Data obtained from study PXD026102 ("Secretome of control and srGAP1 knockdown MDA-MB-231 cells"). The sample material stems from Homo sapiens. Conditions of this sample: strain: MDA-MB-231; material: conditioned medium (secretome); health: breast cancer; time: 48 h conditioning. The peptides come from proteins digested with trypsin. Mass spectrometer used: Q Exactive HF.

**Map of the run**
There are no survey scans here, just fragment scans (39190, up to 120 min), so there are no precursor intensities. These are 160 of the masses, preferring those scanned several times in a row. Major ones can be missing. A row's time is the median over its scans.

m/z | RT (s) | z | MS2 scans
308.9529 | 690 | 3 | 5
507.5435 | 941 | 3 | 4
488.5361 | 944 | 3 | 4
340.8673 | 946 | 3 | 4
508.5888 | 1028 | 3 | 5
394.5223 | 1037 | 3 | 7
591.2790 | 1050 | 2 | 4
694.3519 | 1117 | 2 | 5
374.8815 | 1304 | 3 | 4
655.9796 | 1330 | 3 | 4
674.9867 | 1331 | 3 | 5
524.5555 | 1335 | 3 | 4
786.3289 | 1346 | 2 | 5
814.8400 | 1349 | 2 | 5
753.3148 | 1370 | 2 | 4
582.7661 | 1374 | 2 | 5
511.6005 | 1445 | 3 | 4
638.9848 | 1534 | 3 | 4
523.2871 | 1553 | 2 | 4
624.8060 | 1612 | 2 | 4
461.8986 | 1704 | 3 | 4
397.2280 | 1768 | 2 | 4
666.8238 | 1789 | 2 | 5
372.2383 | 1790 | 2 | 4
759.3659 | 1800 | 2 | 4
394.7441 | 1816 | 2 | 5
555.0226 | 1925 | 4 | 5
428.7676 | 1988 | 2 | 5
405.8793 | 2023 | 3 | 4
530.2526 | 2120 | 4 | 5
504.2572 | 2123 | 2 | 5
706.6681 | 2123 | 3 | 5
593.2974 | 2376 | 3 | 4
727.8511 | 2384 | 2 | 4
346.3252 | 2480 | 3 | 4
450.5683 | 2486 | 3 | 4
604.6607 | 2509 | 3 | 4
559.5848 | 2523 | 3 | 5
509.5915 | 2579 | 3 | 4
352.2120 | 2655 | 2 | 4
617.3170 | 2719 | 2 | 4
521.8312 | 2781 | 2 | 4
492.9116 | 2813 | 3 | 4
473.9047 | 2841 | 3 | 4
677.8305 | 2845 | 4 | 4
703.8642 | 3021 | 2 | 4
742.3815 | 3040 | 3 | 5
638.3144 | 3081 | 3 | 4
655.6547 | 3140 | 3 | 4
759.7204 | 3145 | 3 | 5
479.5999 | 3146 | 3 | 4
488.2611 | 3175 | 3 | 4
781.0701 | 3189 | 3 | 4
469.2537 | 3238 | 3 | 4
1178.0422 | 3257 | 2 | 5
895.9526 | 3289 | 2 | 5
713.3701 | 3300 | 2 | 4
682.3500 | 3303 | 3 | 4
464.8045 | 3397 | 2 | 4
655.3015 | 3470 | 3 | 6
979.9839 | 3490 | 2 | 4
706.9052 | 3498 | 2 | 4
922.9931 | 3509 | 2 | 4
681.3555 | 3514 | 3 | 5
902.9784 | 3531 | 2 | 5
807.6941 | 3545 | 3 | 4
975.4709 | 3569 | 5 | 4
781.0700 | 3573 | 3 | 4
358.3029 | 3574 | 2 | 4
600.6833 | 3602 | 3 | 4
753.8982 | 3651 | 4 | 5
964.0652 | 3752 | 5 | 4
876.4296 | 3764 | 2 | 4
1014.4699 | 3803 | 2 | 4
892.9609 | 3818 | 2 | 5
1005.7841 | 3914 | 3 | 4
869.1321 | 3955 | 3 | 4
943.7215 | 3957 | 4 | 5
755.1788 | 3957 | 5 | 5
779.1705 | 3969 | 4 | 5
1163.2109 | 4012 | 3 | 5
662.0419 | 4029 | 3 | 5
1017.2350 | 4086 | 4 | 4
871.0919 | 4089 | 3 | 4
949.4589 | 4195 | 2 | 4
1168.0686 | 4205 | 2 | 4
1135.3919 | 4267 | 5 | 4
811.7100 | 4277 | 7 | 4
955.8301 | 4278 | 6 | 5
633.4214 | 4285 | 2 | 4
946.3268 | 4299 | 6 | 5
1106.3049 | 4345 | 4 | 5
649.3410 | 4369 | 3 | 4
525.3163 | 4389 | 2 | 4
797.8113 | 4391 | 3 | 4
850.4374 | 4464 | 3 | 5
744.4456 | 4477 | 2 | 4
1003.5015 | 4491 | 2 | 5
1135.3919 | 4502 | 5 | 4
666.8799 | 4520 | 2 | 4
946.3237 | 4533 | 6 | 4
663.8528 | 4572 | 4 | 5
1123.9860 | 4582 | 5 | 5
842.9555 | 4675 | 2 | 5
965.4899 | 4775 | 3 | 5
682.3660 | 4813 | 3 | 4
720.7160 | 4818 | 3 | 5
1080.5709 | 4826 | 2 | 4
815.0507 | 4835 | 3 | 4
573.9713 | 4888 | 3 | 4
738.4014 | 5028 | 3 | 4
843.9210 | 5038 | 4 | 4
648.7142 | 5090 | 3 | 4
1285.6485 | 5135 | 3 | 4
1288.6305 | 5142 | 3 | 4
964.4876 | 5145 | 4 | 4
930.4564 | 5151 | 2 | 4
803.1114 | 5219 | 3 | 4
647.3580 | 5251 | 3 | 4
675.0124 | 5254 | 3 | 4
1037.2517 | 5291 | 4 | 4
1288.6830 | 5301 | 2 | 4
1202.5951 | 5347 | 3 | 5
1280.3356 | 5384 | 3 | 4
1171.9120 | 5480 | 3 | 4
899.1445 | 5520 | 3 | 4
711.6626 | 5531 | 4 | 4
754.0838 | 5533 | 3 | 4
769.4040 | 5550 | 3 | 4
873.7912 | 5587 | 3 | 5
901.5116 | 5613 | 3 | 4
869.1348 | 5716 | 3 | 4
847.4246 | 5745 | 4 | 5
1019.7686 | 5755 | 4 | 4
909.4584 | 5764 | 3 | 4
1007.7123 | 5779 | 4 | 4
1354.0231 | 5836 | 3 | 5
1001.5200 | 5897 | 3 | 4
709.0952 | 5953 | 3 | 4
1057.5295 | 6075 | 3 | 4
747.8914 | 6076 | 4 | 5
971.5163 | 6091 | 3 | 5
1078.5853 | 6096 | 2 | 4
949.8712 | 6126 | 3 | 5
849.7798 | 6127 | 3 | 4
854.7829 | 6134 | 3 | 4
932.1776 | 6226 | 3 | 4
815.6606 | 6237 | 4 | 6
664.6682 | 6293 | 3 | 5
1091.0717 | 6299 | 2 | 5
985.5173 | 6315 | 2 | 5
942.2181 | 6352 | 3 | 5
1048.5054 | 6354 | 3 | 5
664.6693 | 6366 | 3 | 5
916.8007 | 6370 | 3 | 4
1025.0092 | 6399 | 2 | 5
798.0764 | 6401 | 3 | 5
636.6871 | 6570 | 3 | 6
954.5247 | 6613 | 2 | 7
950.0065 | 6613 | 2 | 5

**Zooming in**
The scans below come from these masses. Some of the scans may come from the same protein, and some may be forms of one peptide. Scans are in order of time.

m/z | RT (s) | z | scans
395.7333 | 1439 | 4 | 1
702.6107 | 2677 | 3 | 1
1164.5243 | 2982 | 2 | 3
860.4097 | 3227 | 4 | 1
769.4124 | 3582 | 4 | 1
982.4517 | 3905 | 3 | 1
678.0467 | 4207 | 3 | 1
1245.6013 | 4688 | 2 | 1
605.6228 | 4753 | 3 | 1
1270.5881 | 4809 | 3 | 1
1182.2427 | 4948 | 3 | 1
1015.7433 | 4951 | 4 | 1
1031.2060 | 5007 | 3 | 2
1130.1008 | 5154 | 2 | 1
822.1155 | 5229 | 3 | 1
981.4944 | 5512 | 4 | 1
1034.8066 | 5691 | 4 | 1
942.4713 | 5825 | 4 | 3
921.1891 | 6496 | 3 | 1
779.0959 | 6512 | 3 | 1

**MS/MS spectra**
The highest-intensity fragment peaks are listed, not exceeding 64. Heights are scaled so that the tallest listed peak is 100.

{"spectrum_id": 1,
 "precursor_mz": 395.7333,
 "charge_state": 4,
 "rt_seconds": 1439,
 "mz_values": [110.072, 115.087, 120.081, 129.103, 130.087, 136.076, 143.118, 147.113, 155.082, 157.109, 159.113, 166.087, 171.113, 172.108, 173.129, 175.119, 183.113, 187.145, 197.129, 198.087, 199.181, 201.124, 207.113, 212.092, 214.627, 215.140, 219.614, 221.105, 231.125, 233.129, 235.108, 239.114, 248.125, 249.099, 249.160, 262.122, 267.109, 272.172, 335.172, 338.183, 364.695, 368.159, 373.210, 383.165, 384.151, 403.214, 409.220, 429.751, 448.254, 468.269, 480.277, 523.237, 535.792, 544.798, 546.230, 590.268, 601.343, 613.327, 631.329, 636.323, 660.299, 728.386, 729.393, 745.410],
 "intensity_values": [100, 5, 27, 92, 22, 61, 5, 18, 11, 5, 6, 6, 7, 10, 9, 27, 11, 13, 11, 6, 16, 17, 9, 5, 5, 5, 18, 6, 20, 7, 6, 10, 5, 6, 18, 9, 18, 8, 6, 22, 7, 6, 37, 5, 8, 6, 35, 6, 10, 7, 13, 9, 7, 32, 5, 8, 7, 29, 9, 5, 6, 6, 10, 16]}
Matches:
1. IIKHETLPYGRPR [99%]
Protein: Ectonucleotide pyrophosphatase/phosphodiesterase family member 1 (ENPP1, P22413)
Peak labels: 175.119 is y1+, 272.172 is y2+, 745.410 is y6+, 373.210 is y6++, 429.751 is y7++, 480.277 is y8++, 544.798 is y9++, 613.327 is y10++, 409.220 is y10+++, 157.109 is y1-H2O+, 468.269 is y4-NH3+, 631.329 is y5-NH3+, 728.386 is y6-NH3+, 364.695 is y6-NH3++, 535.792 is y9-H2O++, 199.181 is a2+, 187.145 is internal TL-CO, 197.129 is internal TL-H2O, 215.140 is internal TL, 239.114 is internal HE-CO, 249.099 is internal HE-H2O, 267.109 is internal HE, 368.159 is internal HET, 110.072 is immonium H, 136.076 is immonium Y

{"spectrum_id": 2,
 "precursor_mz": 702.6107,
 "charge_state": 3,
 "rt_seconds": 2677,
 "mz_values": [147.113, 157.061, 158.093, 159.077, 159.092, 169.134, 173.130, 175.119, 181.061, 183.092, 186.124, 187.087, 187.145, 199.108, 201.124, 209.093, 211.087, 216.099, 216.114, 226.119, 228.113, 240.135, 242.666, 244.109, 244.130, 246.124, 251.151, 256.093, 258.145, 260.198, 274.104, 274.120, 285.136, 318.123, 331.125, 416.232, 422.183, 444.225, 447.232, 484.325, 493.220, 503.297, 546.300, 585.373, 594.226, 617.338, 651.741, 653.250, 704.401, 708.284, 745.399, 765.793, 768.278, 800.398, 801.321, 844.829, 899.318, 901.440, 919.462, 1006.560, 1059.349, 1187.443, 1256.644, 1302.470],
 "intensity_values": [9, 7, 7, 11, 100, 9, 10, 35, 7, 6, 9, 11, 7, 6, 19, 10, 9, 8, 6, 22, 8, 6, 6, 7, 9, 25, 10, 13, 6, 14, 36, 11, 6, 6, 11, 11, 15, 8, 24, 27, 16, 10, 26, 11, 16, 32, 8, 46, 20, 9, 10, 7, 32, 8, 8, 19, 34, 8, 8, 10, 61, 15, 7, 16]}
Matches:
1. GSSWSADLDKC(cam)MDC(cam)ASC(cam)R [99%]
Protein: Tumor necrosis factor receptor superfamily member 12A (TNFRSF12A, Q9NP84)
Peak labels: 175.119 is y1+, 422.183 is y3+, 493.220 is y4+, 653.250 is y5+, 768.278 is y6+, 899.318 is y7+, 1059.349 is y8+, 1187.443 is y9+, 594.226 is y9++, 1302.470 is y10+, 651.741 is y10++, 708.284 is y11++, 765.793 is y12++, 801.321 is y13++, 844.829 is y14++, 158.093 is y1-NH3+, 318.123 is y2-NH3+, 159.077 is internal SA, 244.130 is internal DK, 246.124 is internal SW-CO, 256.093 is internal SAD-H2O, 274.104 is internal SAD, 274.120 is internal SW, 159.092 is immonium W

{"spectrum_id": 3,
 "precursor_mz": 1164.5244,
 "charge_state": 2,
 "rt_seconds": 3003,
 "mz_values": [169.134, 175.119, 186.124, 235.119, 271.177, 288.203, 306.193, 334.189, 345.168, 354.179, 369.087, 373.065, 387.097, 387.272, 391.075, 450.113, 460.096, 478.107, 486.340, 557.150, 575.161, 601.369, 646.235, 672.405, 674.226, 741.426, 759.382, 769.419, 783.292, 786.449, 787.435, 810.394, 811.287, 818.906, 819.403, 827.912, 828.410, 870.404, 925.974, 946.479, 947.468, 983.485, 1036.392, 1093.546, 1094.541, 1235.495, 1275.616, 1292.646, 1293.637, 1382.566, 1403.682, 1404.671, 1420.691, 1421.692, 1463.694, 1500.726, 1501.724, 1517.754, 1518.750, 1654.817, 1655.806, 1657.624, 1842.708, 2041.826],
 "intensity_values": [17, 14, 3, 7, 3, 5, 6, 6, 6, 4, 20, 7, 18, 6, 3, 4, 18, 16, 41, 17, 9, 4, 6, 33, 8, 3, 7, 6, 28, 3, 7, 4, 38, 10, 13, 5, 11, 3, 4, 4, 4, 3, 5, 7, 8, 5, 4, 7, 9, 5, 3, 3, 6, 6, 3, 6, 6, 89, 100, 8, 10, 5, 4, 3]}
Matches: no confident match

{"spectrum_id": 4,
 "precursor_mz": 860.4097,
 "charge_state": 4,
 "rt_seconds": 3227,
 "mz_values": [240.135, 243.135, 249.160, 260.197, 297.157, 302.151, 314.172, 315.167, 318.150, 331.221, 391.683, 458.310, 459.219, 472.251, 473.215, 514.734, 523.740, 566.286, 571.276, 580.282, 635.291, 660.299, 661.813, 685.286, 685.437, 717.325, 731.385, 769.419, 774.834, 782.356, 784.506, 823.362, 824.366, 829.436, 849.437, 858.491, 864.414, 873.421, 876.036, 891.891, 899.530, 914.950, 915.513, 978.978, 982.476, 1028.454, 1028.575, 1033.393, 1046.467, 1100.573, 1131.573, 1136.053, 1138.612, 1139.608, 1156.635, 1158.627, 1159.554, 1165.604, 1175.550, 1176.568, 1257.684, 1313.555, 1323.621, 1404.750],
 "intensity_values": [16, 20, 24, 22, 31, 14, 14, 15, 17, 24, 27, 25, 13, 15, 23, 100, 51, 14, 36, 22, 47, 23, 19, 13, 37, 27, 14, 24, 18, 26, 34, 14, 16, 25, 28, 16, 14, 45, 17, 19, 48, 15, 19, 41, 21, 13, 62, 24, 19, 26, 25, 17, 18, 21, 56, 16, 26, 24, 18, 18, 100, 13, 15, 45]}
Matches:
1. DERPHFYTLYLEEPDSSGHSYGPVSSEVIK [90%]
Protein: Ectonucleotide pyrophosphatase/phosphodiesterase family member 1 (ENPP1, P22413)
Peak labels: 260.197 is y2+, 858.491 is y8+, 915.513 is y9+, 1165.604 is y11+, 873.421 is y17++, 635.291 is b5+, 318.150 is b5++, 782.356 is b6+, 391.683 is b6++, 473.215 is b7++, 1046.467 is b8+, 523.740 is b8++, 1159.554 is b9+, 580.282 is b9++, 661.813 is b10++, 864.414 is y17-H2O++, 1028.454 is b8-H2O+, 514.734 is b8-H2O++, 571.276 is b9-H2O++

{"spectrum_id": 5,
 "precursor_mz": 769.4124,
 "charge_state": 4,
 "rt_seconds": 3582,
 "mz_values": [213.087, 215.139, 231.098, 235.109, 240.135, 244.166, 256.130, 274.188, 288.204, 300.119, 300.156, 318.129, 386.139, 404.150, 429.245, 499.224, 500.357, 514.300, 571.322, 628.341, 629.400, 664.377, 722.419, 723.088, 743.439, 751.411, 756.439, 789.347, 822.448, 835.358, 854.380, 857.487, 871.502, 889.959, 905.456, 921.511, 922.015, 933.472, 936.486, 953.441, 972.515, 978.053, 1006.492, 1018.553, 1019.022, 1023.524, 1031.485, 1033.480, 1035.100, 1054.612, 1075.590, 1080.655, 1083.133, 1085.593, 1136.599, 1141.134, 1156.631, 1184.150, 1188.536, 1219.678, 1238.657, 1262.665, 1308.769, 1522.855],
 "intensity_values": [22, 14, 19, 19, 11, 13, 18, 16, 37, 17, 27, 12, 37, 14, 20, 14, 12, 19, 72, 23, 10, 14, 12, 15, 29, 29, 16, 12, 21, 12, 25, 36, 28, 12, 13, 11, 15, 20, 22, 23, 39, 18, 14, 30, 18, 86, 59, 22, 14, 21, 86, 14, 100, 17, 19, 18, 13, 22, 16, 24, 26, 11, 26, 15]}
Matches:
1. TATESFASDPILYRPVAVALDTK(cam)GPEIR [40%]
2. TATESFASDPILYRPVAVALDTKGPE(cam)IR [30%]
3. anything else [30%]
Protein: Pyruvate kinase PKM (PKM, P14618), if the peptide is right
Peak labels, taking the likeliest candidate: 288.204 is y2+, 514.300 is y4+, 571.322 is y5+, 756.439 is y6+, 857.487 is y7+, 429.245 is y7++, 972.515 is y8+, 1085.593 is y9+, 1156.631 is y10+, 1522.855 is y14+, 921.511 is y16++, 978.053 is y17++, 1083.133 is y19++, 722.419 is y19+++, 1184.150 is y21++, 1219.678 is y22++, 1238.657 is y11-NH3+, 256.130 is b3-H2O+, 300.119 is internal SDP, 300.156 is internal ALD, 318.129 is internal TES, 922.015 is y16++ isotope

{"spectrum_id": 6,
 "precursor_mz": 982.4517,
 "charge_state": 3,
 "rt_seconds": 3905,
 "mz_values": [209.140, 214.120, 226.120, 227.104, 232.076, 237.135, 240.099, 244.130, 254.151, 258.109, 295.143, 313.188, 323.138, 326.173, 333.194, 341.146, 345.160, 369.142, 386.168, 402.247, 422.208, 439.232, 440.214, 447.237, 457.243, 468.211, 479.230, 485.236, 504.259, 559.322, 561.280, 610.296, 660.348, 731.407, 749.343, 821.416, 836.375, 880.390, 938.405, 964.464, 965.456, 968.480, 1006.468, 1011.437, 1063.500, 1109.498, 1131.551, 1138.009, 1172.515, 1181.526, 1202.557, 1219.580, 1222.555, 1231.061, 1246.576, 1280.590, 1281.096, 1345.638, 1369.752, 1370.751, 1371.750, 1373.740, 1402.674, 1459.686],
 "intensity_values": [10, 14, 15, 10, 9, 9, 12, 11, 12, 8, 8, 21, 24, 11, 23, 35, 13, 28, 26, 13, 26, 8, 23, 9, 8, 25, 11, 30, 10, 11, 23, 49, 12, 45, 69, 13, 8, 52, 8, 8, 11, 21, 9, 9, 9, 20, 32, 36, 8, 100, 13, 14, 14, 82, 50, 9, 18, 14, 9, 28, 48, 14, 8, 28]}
Matches:
1. N(deam)GVNVVSGPVFDFDYDGRC(cam)DSLENLR [70%]
2. NGVN(deam)VVSGPVFDFDYDGRC(cam)DSLENLR [15%]
Protein: Ectonucleotide pyrophosphatase/phosphodiesterase family member 1 (ENPP1, P22413)
Peak labels, taking the likeliest candidate: 402.247 is y3+, 731.407 is y6+, 1006.468 is y8+, 1219.580 is y10+, 610.296 is y10++, 749.343 is y12++, 880.390 is y14++, 1011.437 is y16++, 1109.498 is y18++, 1138.009 is y19++, 1181.526 is y20++, 1231.061 is y21++, 1280.590 is y22++, 386.168 is b4+, 485.236 is b5+, 1202.557 is y10-NH3+, 1172.515 is y20-H2O++, 1222.555 is y21-NH3++, 369.142 is b4-NH3+, 468.211 is b5-NH3+, 244.130 is a3+, 457.243 is a5+, 214.120 is internal VN, 254.151 is internal GPV, 313.188 is internal VNV, 1281.096 is y22++ isotope

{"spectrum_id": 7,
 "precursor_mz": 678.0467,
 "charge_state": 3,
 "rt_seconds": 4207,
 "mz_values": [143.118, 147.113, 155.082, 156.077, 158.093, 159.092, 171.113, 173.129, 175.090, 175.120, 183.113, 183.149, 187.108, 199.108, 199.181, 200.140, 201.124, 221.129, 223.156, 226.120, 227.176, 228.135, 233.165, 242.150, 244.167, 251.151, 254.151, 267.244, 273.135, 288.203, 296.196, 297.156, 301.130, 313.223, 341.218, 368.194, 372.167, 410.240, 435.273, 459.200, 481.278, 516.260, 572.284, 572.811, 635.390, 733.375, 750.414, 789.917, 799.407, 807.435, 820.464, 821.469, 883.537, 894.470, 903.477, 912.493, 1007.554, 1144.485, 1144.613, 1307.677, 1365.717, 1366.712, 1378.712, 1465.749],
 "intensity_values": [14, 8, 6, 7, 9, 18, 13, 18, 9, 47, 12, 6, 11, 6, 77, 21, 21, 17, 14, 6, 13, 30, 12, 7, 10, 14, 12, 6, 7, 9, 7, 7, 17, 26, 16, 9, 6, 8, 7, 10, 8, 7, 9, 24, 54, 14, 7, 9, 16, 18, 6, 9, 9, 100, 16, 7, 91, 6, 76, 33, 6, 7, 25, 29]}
Matches:
1. ILGGLLSAYHLSGDSLFLR [99%]
Protein: Endoplasmic reticulum mannosyl-oligosaccharide 1,2-alpha-mannosidase (MAN1B1, Q9UKM7)
Peak labels: 175.120 is y1+, 288.203 is y2+, 435.273 is y3+, 635.390 is y5+, 750.414 is y6+, 807.435 is y7+, 894.470 is y8+, 1007.554 is y9+, 1144.613 is y10+, 572.811 is y10++, 1307.677 is y11+, 1378.712 is y12+, 1465.749 is y13+, 733.375 is y13++, 789.917 is y14++, 903.477 is y17++, 227.176 is b2+, 341.218 is b4+, 158.093 is y1-NH3+, 199.181 is a2+, 313.223 is a4+, 143.118 is internal LG-CO, 171.113 is internal LG, 173.129 is internal LS-CO, 183.113 is internal LS-H2O, 201.124 is internal LS, 223.156 is internal HL-CO, 228.135 is internal LGG, 251.151 is internal HL, 273.135 is internal YH-CO, 301.130 is internal YH, 372.167 is internal AYH, 459.200 is internal SAYH

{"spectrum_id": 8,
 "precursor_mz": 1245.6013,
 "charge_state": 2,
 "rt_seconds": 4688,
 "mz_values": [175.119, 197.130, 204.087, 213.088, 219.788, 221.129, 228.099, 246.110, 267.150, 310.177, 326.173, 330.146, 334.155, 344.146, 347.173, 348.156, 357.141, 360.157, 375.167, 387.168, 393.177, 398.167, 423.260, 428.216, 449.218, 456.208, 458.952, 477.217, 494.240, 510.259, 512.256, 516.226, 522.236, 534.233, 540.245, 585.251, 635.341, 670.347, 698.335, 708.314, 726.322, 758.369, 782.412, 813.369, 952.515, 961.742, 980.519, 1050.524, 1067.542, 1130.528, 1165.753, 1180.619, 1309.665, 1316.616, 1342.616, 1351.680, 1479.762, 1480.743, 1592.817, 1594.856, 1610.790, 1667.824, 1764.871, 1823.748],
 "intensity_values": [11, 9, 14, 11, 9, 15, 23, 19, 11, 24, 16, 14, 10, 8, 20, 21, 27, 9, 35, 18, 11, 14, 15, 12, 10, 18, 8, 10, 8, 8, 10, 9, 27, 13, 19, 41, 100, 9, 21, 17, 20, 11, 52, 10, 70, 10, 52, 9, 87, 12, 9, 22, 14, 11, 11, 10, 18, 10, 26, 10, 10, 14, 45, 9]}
Matches:
1. SGTFFWPGSDVEIN(deam)GIFPDIYK [99%]
Protein: Ectonucleotide pyrophosphatase/phosphodiesterase family member 1 (ENPP1, P22413)
Peak labels: 310.177 is y2+, 423.260 is y3+, 635.341 is y5+, 782.412 is y6+, 952.515 is y8+, 1067.542 is y9+, 1180.619 is y10+, 1309.665 is y11+, 1610.790 is y14+, 1667.824 is y15+, 1764.871 is y16+, 246.110 is b3+, 393.177 is b4+, 540.245 is b5+, 726.322 is b6+, 1050.524 is y9-NH3+, 228.099 is b3-H2O+, 375.167 is b4-H2O+, 522.236 is b5-H2O+, 708.314 is b6-H2O+, 698.335 is a6+, 213.088 is internal PD, 326.173 is internal PDI, 334.155 is internal FW, 344.146 is internal DVE, 357.141 is internal PGSD, 360.157 is internal FPD, 456.208 is internal PGSDV, 585.251 is internal PGSDVE

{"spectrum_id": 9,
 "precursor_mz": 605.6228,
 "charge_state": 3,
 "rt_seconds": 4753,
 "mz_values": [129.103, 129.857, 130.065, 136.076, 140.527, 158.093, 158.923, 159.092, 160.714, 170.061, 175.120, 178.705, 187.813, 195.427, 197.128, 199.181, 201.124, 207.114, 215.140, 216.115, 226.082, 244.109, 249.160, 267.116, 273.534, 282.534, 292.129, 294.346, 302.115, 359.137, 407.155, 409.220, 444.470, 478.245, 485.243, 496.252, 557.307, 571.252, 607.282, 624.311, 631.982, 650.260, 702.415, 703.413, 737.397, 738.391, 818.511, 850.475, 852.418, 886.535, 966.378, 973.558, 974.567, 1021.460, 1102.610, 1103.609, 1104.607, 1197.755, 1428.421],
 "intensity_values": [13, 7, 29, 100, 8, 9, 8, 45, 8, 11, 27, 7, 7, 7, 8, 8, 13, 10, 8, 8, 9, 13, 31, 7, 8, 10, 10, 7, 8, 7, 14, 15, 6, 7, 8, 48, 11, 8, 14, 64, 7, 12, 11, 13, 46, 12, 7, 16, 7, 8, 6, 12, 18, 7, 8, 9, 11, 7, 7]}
Matches:
1. YQDWGWEILQSFSR [99%]
Protein: Endoplasmic reticulum mannosyl-oligosaccharide 1,2-alpha-mannosidase (MAN1B1, Q9UKM7)
Peak labels: 175.120 is y1+, 409.220 is y3+, 496.252 is y4+, 624.311 is y5+, 737.397 is y6+, 850.475 is y7+, 292.129 is b2+, 407.155 is b3+, 650.260 is b5+, 158.093 is y1-NH3+, 478.245 is y4-H2O+, 607.282 is y5-NH3+, 216.115 is internal WG-CO, 244.109 is internal WG, 302.115 is internal DW, 359.137 is internal DWG, 136.076 is immonium Y, 159.092 is immonium W

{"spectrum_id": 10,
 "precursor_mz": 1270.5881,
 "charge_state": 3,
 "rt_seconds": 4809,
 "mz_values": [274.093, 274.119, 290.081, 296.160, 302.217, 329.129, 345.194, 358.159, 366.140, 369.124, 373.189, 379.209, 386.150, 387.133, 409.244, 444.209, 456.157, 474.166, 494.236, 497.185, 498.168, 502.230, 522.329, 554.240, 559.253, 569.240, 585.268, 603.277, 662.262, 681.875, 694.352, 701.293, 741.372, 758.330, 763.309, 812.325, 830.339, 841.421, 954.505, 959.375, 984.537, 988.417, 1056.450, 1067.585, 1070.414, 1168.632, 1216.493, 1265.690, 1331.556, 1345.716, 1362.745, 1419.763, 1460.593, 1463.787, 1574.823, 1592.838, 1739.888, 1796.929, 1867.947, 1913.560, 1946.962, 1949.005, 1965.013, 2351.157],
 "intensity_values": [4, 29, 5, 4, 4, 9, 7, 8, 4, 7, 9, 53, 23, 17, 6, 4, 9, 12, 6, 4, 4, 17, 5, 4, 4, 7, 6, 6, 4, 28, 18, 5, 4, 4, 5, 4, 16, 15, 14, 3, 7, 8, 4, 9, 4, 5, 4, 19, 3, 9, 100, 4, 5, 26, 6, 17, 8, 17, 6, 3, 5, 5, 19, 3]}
Matches:
1. SWVEEPC(cam)ESINEPQC(cam)PAGFETPPTLLFSLDGFR [99%]
Protein: Ectonucleotide pyrophosphatase/phosphodiesterase family member 1 (ENPP1, P22413)
Peak labels: 379.209 is y3+, 494.236 is y4+, 694.352 is y6+, 841.421 is y7+, 954.505 is y8+, 1067.585 is y9+, 1168.632 is y10+, 1265.690 is y11+, 1362.745 is y12+, 681.875 is y12++, 1463.787 is y13+, 1592.838 is y14+, 1739.888 is y15+, 1796.929 is y16+, 1867.947 is y17+, 1965.013 is y18+, 274.119 is b2+, 373.189 is b3+, 502.230 is b4+, 1331.556 is b11+, 1460.593 is b12+, 1345.716 is y12-NH3+, 1574.823 is y14-H2O+, 345.194 is a3+, 290.081 is internal C(cam)E, 296.160 is internal TPP, 329.129 is internal C(cam)PA, 358.159 is internal VEE, 369.124 is internal EPC(cam)-H2O, 386.150 is internal PQC(cam), 387.133 is internal EPC(cam), 409.244 is internal PPTL, 444.209 is internal ESIN, 474.166 is internal PC(cam)ES, 522.329 is internal PPTLL, 554.240 is internal PQC(cam)PA, 603.277 is internal PAGFET, 701.293 is internal PC(cam)ESIN

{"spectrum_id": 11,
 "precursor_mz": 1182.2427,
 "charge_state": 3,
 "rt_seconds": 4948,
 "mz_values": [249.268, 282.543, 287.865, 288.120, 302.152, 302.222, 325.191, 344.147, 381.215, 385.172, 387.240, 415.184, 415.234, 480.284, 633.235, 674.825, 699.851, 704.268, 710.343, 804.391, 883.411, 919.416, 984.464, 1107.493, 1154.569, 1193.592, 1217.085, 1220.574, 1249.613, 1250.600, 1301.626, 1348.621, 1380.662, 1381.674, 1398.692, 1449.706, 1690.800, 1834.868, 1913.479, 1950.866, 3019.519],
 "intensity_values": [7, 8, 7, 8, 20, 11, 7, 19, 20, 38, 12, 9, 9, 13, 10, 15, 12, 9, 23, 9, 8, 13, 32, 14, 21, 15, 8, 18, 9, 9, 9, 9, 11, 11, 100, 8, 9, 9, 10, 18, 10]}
Matches:
1. DVESDSAKQFLQAAEAIDDIPFGITSNSDVFSK [90%]
Protein: Protein disulfide-isomerase (P4HB, P07237)
Peak labels: 381.215 is y3+, 480.284 is y4+, 883.411 is y8+, 984.464 is y9+, 1154.569 is y11+, 1301.626 is y12+, 1398.692 is y13+, 699.851 is y13++, 344.147 is b3+, 633.235 is b6+, 704.268 is b7+, 1107.493 is b10+, 1220.574 is b11+, 1348.621 is b12+, 674.825 is b12++, 710.343 is b13++, 1690.800 is b16+, 1380.662 is y13-H2O+, 1381.674 is y13-NH3+, 302.152 is internal PFG, 415.184 is internal AIDD, 415.234 is internal IPFG

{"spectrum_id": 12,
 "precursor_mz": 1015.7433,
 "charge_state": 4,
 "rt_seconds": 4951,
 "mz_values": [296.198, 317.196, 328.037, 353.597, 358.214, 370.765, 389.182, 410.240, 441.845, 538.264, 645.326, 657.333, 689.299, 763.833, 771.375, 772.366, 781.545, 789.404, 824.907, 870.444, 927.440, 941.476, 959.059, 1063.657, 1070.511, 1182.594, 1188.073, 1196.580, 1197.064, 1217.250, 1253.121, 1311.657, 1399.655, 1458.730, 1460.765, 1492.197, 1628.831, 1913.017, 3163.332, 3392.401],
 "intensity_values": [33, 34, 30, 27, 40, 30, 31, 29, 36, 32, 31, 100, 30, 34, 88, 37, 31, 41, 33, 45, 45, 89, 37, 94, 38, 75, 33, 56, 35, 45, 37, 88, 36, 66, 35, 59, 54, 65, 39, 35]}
Matches:
1. TASFQGQPFIWC(cam)MLHNFGGNHGLFGALEAVNGGPEAAR picked at isotope +1 [75%]
2. TASFQGQPFIWC(cam)MLHN(deam)FGGNHGLFGALEAVNGGPEAAR [5%]
3. anything else [20%]
Protein: Alpha-N-acetylglucosaminidase (NAGLU, P54802)
Peak labels, taking the likeliest candidate: 317.196 is y3+, 657.333 is y7+, 771.375 is y8+, 870.444 is y9+, 941.476 is y10+, 1070.511 is y11+, 1311.657 is y14+, 1458.730 is y15+, 1628.831 is y17+, 1196.580 is y24++, 1253.121 is y25++, 1188.073 is y24-NH3++, 389.182 is b4-H2O+, 358.214 is internal PFI

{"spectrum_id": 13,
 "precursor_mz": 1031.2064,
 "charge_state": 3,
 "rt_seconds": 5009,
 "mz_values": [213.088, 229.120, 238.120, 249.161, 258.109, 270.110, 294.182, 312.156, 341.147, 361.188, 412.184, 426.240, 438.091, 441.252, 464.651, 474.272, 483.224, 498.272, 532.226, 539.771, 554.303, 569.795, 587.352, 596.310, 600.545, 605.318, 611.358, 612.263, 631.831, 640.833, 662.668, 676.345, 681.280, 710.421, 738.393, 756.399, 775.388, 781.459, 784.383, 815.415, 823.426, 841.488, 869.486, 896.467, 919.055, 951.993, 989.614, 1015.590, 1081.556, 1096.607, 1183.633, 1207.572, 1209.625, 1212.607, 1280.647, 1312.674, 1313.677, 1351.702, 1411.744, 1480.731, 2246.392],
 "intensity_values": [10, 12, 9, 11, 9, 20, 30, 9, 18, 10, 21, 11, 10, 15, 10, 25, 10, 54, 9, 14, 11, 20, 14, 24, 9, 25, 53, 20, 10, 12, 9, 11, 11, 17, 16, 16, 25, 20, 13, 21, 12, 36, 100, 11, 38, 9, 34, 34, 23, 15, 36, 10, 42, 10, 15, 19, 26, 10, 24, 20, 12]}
Matches:
1. RTGPAATTLPDGAAAESLVESSEVAVIGFFK [99%]
Protein: Protein disulfide-isomerase (P4HB, P07237)
Peak labels: 294.182 is y2+, 441.252 is y3+, 498.272 is y4+, 611.358 is y5+, 710.421 is y6+, 781.459 is y7+, 1096.607 is y10+, 1183.633 is y11+, 1312.674 is y12+, 1411.744 is y13+, 554.303 is b6+, 756.399 is b8+, 869.486 is b9+, 1081.556 is b11+, 569.795 is b12++, 1209.625 is b13+, 605.318 is b13++, 1280.647 is b14+, 640.833 is b14++, 1351.702 is b15+, 676.345 is b15++, 1480.731 is b16+, 784.383 is b17++, 738.393 is b8-H2O+, 426.240 is b9-H2O++, 596.310 is b13-H2O++, 631.831 is b14-H2O++, 775.388 is b17-H2O++, 841.488 is a9+, 213.088 is internal PD, 229.120 is internal VE, 270.110 is internal PDG, 341.147 is internal PDGA, 412.184 is internal PDGAA, 1313.677 is y12+ isotope

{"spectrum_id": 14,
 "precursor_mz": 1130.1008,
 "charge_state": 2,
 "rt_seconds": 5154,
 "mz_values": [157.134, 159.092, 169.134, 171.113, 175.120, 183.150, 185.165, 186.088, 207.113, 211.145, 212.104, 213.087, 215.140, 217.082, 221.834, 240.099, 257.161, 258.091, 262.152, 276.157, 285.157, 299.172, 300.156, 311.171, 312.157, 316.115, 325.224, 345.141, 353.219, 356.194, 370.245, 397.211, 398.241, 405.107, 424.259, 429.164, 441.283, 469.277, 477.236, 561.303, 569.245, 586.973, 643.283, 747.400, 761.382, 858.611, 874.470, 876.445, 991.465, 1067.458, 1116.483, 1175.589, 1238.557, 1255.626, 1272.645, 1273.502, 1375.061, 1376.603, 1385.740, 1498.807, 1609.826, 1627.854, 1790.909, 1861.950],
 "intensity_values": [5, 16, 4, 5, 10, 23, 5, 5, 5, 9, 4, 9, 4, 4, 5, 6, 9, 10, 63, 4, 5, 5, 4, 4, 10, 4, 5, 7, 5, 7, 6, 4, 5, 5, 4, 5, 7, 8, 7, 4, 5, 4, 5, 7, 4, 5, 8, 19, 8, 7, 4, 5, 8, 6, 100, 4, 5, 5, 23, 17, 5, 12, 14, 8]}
Matches:
1. AGGVLAYELLPALDEVLASDSR [99%]
Protein: Alpha-N-acetylglucosaminidase (NAGLU, P54802)
Peak labels: 175.120 is y1+, 262.152 is y2+, 747.400 is y7+, 876.445 is y8+, 991.465 is y9+, 1175.589 is y11+, 1272.645 is y12+, 1385.740 is y13+, 1498.807 is y14+, 1627.854 is y15+, 1790.909 is y16+, 1861.950 is y17+, 186.088 is b3+, 285.157 is b4+, 398.241 is b5+, 469.277 is b6+, 761.382 is b8+, 874.470 is b9+, 1255.626 is y12-NH3+, 1609.826 is y15-H2O+, 257.161 is a4+, 370.245 is a5+, 441.283 is a6+, 183.150 is internal LP-CO, 211.145 is internal LP, 300.156 is internal ALD, 397.211 is internal PALD, 477.236 is internal LAYE

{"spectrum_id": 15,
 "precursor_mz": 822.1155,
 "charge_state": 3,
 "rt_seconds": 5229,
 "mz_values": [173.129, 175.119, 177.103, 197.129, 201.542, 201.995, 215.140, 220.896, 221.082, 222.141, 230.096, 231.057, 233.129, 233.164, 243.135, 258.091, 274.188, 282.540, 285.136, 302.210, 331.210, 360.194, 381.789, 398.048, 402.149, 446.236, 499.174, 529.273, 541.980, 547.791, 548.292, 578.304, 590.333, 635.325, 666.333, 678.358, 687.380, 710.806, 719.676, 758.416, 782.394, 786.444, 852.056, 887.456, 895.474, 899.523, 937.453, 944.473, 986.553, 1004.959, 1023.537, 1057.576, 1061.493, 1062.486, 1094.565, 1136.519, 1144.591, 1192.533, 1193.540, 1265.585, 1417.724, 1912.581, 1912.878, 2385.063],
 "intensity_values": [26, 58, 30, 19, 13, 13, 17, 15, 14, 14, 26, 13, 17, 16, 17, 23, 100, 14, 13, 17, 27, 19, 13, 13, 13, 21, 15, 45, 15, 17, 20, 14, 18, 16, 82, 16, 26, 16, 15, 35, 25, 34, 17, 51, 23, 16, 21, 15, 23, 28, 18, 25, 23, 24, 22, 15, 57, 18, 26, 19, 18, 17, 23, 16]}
Matches:
1. FGAQLAH(cam)IQALISGIEAQLGDVR [35%]
2. (cam)-FGAQLAHIQALISGIEAQLGDVR [30%]
3. anything else [35%]
Protein: Keratin, type I cytoskeletal 19 (KRT19, P08727) (or a close relative), if the peptide is right
Peak labels, taking the likeliest candidate: 175.119 is y1+, 274.188 is y2+, 446.236 is y4+, 687.380 is y6+, 758.416 is y7+, 887.456 is y8+, 1057.576 is y10+, 1144.591 is y11+, 782.394 is b7+, 895.474 is b8+, 1023.537 is b9+, 1094.565 is b10+, 547.791 is b10++, 177.103 is a2+, 548.292 is b10++ isotope

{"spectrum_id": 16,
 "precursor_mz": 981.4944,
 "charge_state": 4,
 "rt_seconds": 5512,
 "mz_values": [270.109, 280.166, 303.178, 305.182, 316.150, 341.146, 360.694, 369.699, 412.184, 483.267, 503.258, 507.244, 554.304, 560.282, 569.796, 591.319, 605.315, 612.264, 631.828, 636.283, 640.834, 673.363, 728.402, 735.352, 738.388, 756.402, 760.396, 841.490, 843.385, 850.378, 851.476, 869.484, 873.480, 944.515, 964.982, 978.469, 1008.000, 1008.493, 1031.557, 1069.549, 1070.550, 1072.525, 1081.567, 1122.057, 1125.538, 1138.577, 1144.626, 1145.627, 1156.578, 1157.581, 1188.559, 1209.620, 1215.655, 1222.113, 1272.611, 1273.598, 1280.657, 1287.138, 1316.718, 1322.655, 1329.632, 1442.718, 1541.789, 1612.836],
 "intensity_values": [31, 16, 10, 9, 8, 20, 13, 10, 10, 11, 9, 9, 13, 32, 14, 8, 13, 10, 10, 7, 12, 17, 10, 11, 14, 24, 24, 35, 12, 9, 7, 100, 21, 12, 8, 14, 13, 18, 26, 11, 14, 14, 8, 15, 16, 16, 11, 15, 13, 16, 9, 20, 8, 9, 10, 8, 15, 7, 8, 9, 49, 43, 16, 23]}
Relative to scan 13, the neutral mass is about 831.35 Da heavier. The peaks in common include scan 13's b8+, b9+, b11+, b12++, b13+, b13++, b14+ and b14++. Moved by the same mass: scan 13's y2+ to 1125.538 (y10+ here), y3+ to 1272.611 (y11+ here), y4+ to 1329.632 (y12+ here), y5+ to 1442.718 (y13+ here), y6+ to 1541.789 (y14+ here).
Matches:
1. RTGPAATTLPDGAAAESLVESSEVAVIGFFKDVESDSAK [99%]
Protein: Protein disulfide-isomerase (P4HB, P07237)
Peak labels: 305.182 is y3+, 507.244 is y5+, 636.283 is y6+, 735.352 is y7+, 850.378 is y8+, 978.469 is y9+, 1125.538 is y10+, 1272.611 is y11+, 1329.632 is y12+, 1442.718 is y13+, 1541.789 is y14+, 1612.836 is y15+, 1008.000 is y19++, 1072.525 is y20++, 1122.057 is y21++, 1222.113 is y23++, 483.267 is b5+, 554.304 is b6+, 756.402 is b8+, 869.484 is b9+, 1081.567 is b11+, 1138.577 is b12+, 569.796 is b12++, 1209.620 is b13+, 605.315 is b13++, 1280.657 is b14+, 640.834 is b14++, 738.388 is b8-H2O+, 369.699 is b8-H2O++, 851.476 is b9-H2O+, 631.828 is b14-H2O++, 728.402 is a8+, 841.490 is a9+, 270.109 is internal PDG, 316.150 is internal VES, 341.146 is internal PDGA, 412.184 is internal PDGAA, 1008.493 is y19++ isotope
Probable co-eluting peptide: SGESPTANVLLSPLSVATALSALSLGAEQR/3 at m/z 980.53, with 303.178 is y2+, 503.258 is y4+, 560.282 is y5+, 673.363 is y6+, 760.396 is y7+, 843.385 is b9+, 873.480 is y8+, 944.515 is y9+, 1069.549 is b11+, 1144.626 is y11+, 1156.578 is b12+, 1316.718 is y13+

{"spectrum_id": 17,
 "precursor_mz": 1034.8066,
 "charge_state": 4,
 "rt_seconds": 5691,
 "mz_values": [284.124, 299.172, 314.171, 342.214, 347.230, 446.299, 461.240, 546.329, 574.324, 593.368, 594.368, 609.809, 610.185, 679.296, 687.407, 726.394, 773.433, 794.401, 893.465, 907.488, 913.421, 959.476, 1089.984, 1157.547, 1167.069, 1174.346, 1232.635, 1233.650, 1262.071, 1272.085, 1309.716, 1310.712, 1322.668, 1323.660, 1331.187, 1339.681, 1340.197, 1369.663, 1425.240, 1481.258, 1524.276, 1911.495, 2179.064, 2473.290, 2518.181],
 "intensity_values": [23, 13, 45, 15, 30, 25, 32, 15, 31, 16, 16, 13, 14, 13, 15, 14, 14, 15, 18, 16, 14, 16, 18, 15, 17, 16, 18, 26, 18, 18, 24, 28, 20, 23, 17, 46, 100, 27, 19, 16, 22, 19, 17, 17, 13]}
Matches:
1. LFLEALVDSVAQGIPFQQHQFDKNVFQLEQAFVLSK picked at isotope +2 [50%]
2. LFLEALVDSVAQGIPFQQHQFDKN(deam)VFQLEQAFVLSK picked at isotope +1 [5%]
3. anything else [45%]
Protein: Alpha-N-acetylglucosaminidase (NAGLU, P54802), if the peptide is right
Peak labels, taking the likeliest candidate: 347.230 is y3+, 446.299 is y4+, 593.368 is y5+, 1309.716 is y11+, 1339.681 is y22++, 893.465 is y22+++, 1524.276 is y26++, 574.324 is b5+, 687.407 is b6+, 1331.187 is y22-NH3++, 546.329 is a5+, 299.172 is internal VAQ, 314.171 is internal LEA, 342.214 is internal KNV, 461.240 is internal FLEA, 594.368 is y5+ isotope, 1310.712 is y11+ isotope

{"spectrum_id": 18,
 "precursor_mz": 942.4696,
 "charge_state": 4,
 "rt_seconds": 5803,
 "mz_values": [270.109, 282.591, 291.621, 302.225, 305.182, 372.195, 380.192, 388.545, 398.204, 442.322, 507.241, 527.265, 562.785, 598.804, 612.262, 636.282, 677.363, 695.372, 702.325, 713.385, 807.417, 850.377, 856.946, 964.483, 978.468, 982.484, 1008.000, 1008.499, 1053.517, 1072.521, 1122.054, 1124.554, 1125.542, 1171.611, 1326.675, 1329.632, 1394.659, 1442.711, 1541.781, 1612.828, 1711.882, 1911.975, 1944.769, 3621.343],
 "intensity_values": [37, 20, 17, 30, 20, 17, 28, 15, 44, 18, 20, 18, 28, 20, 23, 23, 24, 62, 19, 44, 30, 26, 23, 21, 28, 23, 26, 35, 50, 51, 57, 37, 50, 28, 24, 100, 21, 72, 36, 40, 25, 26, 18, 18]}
Relative to scan 16, this peptide measures about 156.10 Da lighter. Shared peaks include that scan's y10+, y12+, y13+, y14+, y15+, y19++, y20++ and y21++. Shifted by that mass: that scan's b6+ to 398.204 (b5+ here), b9+ to 713.385 (b8+ here), b12+ to 982.484 (b11+ here), b13+ to 1053.517 (b12+ here), b14+ to 1124.554 (b13+ here).
Matches:
1. TGPAATTLPDGAAAESLVESSEVAVIGFFKDVESDSAK [99%]
Protein: Protein disulfide-isomerase (P4HB, P07237)
Peak labels: 305.182 is y3+, 507.241 is y5+, 636.282 is y6+, 850.377 is y8+, 978.468 is y9+, 1125.542 is y10+, 1329.632 is y12+, 1442.711 is y13+, 1541.781 is y14+, 1612.828 is y15+, 1711.882 is y16+, 964.483 is y18++, 1008.000 is y19++, 1072.521 is y20++, 1122.054 is y21++, 398.204 is b5+, 713.385 is b8+, 982.484 is b11+, 1053.517 is b12+, 1124.554 is b13+, 380.192 is b5-H2O+, 695.372 is b8-H2O+, 270.109 is internal PDG, 1008.499 is y19++ isotope

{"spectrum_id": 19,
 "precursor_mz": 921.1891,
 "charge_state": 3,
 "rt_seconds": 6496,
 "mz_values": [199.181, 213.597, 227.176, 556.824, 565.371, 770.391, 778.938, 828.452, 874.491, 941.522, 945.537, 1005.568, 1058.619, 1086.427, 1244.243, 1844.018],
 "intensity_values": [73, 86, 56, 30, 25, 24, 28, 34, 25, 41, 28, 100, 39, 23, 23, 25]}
Matches:
1. LLAKN(deam)GETLLGAINFFIASVNTLVNK [80%]
2. anything else [20%]
Protein: Arfaptin-1 (ARFIP1, P53367), if the peptide is right
Peak labels: 874.491 is y8+, 945.537 is y9+, 1058.619 is y10+, 227.176 is b2+, 828.452 is b8+, 941.522 is b9+, 778.938 is b15++, 199.181 is a2+

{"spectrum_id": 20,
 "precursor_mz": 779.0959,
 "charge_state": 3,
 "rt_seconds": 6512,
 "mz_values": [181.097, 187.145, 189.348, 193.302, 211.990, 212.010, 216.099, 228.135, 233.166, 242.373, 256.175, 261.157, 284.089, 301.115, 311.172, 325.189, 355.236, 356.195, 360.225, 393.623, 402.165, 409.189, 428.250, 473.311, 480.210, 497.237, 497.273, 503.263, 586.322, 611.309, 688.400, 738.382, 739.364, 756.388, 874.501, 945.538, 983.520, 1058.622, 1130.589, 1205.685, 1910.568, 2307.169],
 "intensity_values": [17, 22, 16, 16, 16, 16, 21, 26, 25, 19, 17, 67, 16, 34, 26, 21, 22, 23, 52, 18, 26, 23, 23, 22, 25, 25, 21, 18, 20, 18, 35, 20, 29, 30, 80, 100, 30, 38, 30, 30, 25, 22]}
Matches:
1. NGETLLGAINFFIASVNTLVNK [99%]
Protein: Arfaptin-1 (ARFIP1, P53367)
Peak labels: 261.157 is y2+, 360.225 is y3+, 473.311 is y4+, 688.400 is y6+, 874.501 is y8+, 945.538 is y9+, 1058.622 is y10+, 1205.685 is y11+, 301.115 is b3+, 402.165 is b4+, 756.388 is b8+, 983.520 is b10+, 1130.589 is b11+, 284.089 is b3-NH3+, 497.237 is b5-H2O+, 611.309 is b6-NH3+, 738.382 is b8-H2O+, 739.364 is b8-NH3+, 216.099 is internal NT, 228.135 is internal IN, 355.236 is internal LLGA, 356.195 is internal GAIN, 409.189 is internal NFF, 428.250 is internal VNTL

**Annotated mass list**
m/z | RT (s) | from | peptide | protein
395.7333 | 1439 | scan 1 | IIKHETLPYGRPR | ENPP1
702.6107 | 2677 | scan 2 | GSSWSADLDKC(cam)MDC(cam)ASC(cam)R | TNFRSF12A
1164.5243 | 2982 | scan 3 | not assigned | -
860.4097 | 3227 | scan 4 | DERPHFYTLYLEEPDSSGHSYGPVSSEVIK | ENPP1
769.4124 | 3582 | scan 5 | TATESFASDPILYRPVAVALDTK(cam)GPEIR (only a guess) | PKM, if the peptide is right
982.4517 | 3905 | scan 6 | N(deam)GVNVVSGPVFDFDYDGRC(cam)DSLENLR (site uncertain) | ENPP1
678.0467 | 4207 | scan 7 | ILGGLLSAYHLSGDSLFLR | MAN1B1
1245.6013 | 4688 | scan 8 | SGTFFWPGSDVEIN(deam)GIFPDIYK | ENPP1
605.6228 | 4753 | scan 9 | YQDWGWEILQSFSR | MAN1B1
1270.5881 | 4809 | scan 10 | SWVEEPC(cam)ESINEPQC(cam)PAGFETPPTLLFSLDGFR | ENPP1
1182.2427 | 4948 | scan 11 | DVESDSAKQFLQAAEAIDDIPFGITSNSDVFSK | P4HB
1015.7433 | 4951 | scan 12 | TASFQGQPFIWC(cam)MLHNFGGNHGLFGALEAVNGGPEAAR picked at isotope +1 (uncertain) | NAGLU
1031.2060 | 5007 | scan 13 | RTGPAATTLPDGAAAESLVESSEVAVIGFFK | P4HB
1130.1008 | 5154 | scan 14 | AGGVLAYELLPALDEVLASDSR | NAGLU
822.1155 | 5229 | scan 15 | FGAQLAH(cam)IQALISGIEAQLGDVR (only a guess) | KRT19 (or a close relative), if the peptide is right
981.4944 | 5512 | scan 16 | RTGPAATTLPDGAAAESLVESSEVAVIGFFKDVESDSAK | P4HB
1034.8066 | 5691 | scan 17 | LFLEALVDSVAQGIPFQQHQFDKNVFQLEQAFVLSK picked at isotope +2 (only a guess) | NAGLU, if the peptide is right
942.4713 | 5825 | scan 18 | TGPAATTLPDGAAAESLVESSEVAVIGFFKDVESDSAK | P4HB
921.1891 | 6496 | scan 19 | LLAKN(deam)GETLLGAINFFIASVNTLVNK (uncertain) | ARFIP1, if the peptide is right
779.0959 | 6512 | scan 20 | NGETLLGAINFFIASVNTLVNK | ARFIP1

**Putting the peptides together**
- Scans 1, 4, 6, 8 and 10: 5 peptides of Ectonucleotide pyrophosphatase/phosphodiesterase family member 1 (ENPP1, P22413). These scans cover residues 189-221, 317-338, 362-391, 651-663 and 789-814 of its 925 residues.
- Scans 7 and 9: 2 peptides of Endoplasmic reticulum mannosyl-oligosaccharide 1,2-alpha-mannosidase (MAN1B1, Q9UKM7). These scans cover residues 335-353 and 616-629 of its 699 residues.
- Scans 11, 13, 16 and 18: 4 peptides of Protein disulfide-isomerase (P4HB, P07237). These scans cover residues 132-195 of its 508 residues.
- Scans 12 and 14: 2 peptides of Alpha-N-acetylglucosaminidase (NAGLU, P54802). These scans cover residues 394-431 and 594-615 of its 743 residues. Scan 17 may belong here too.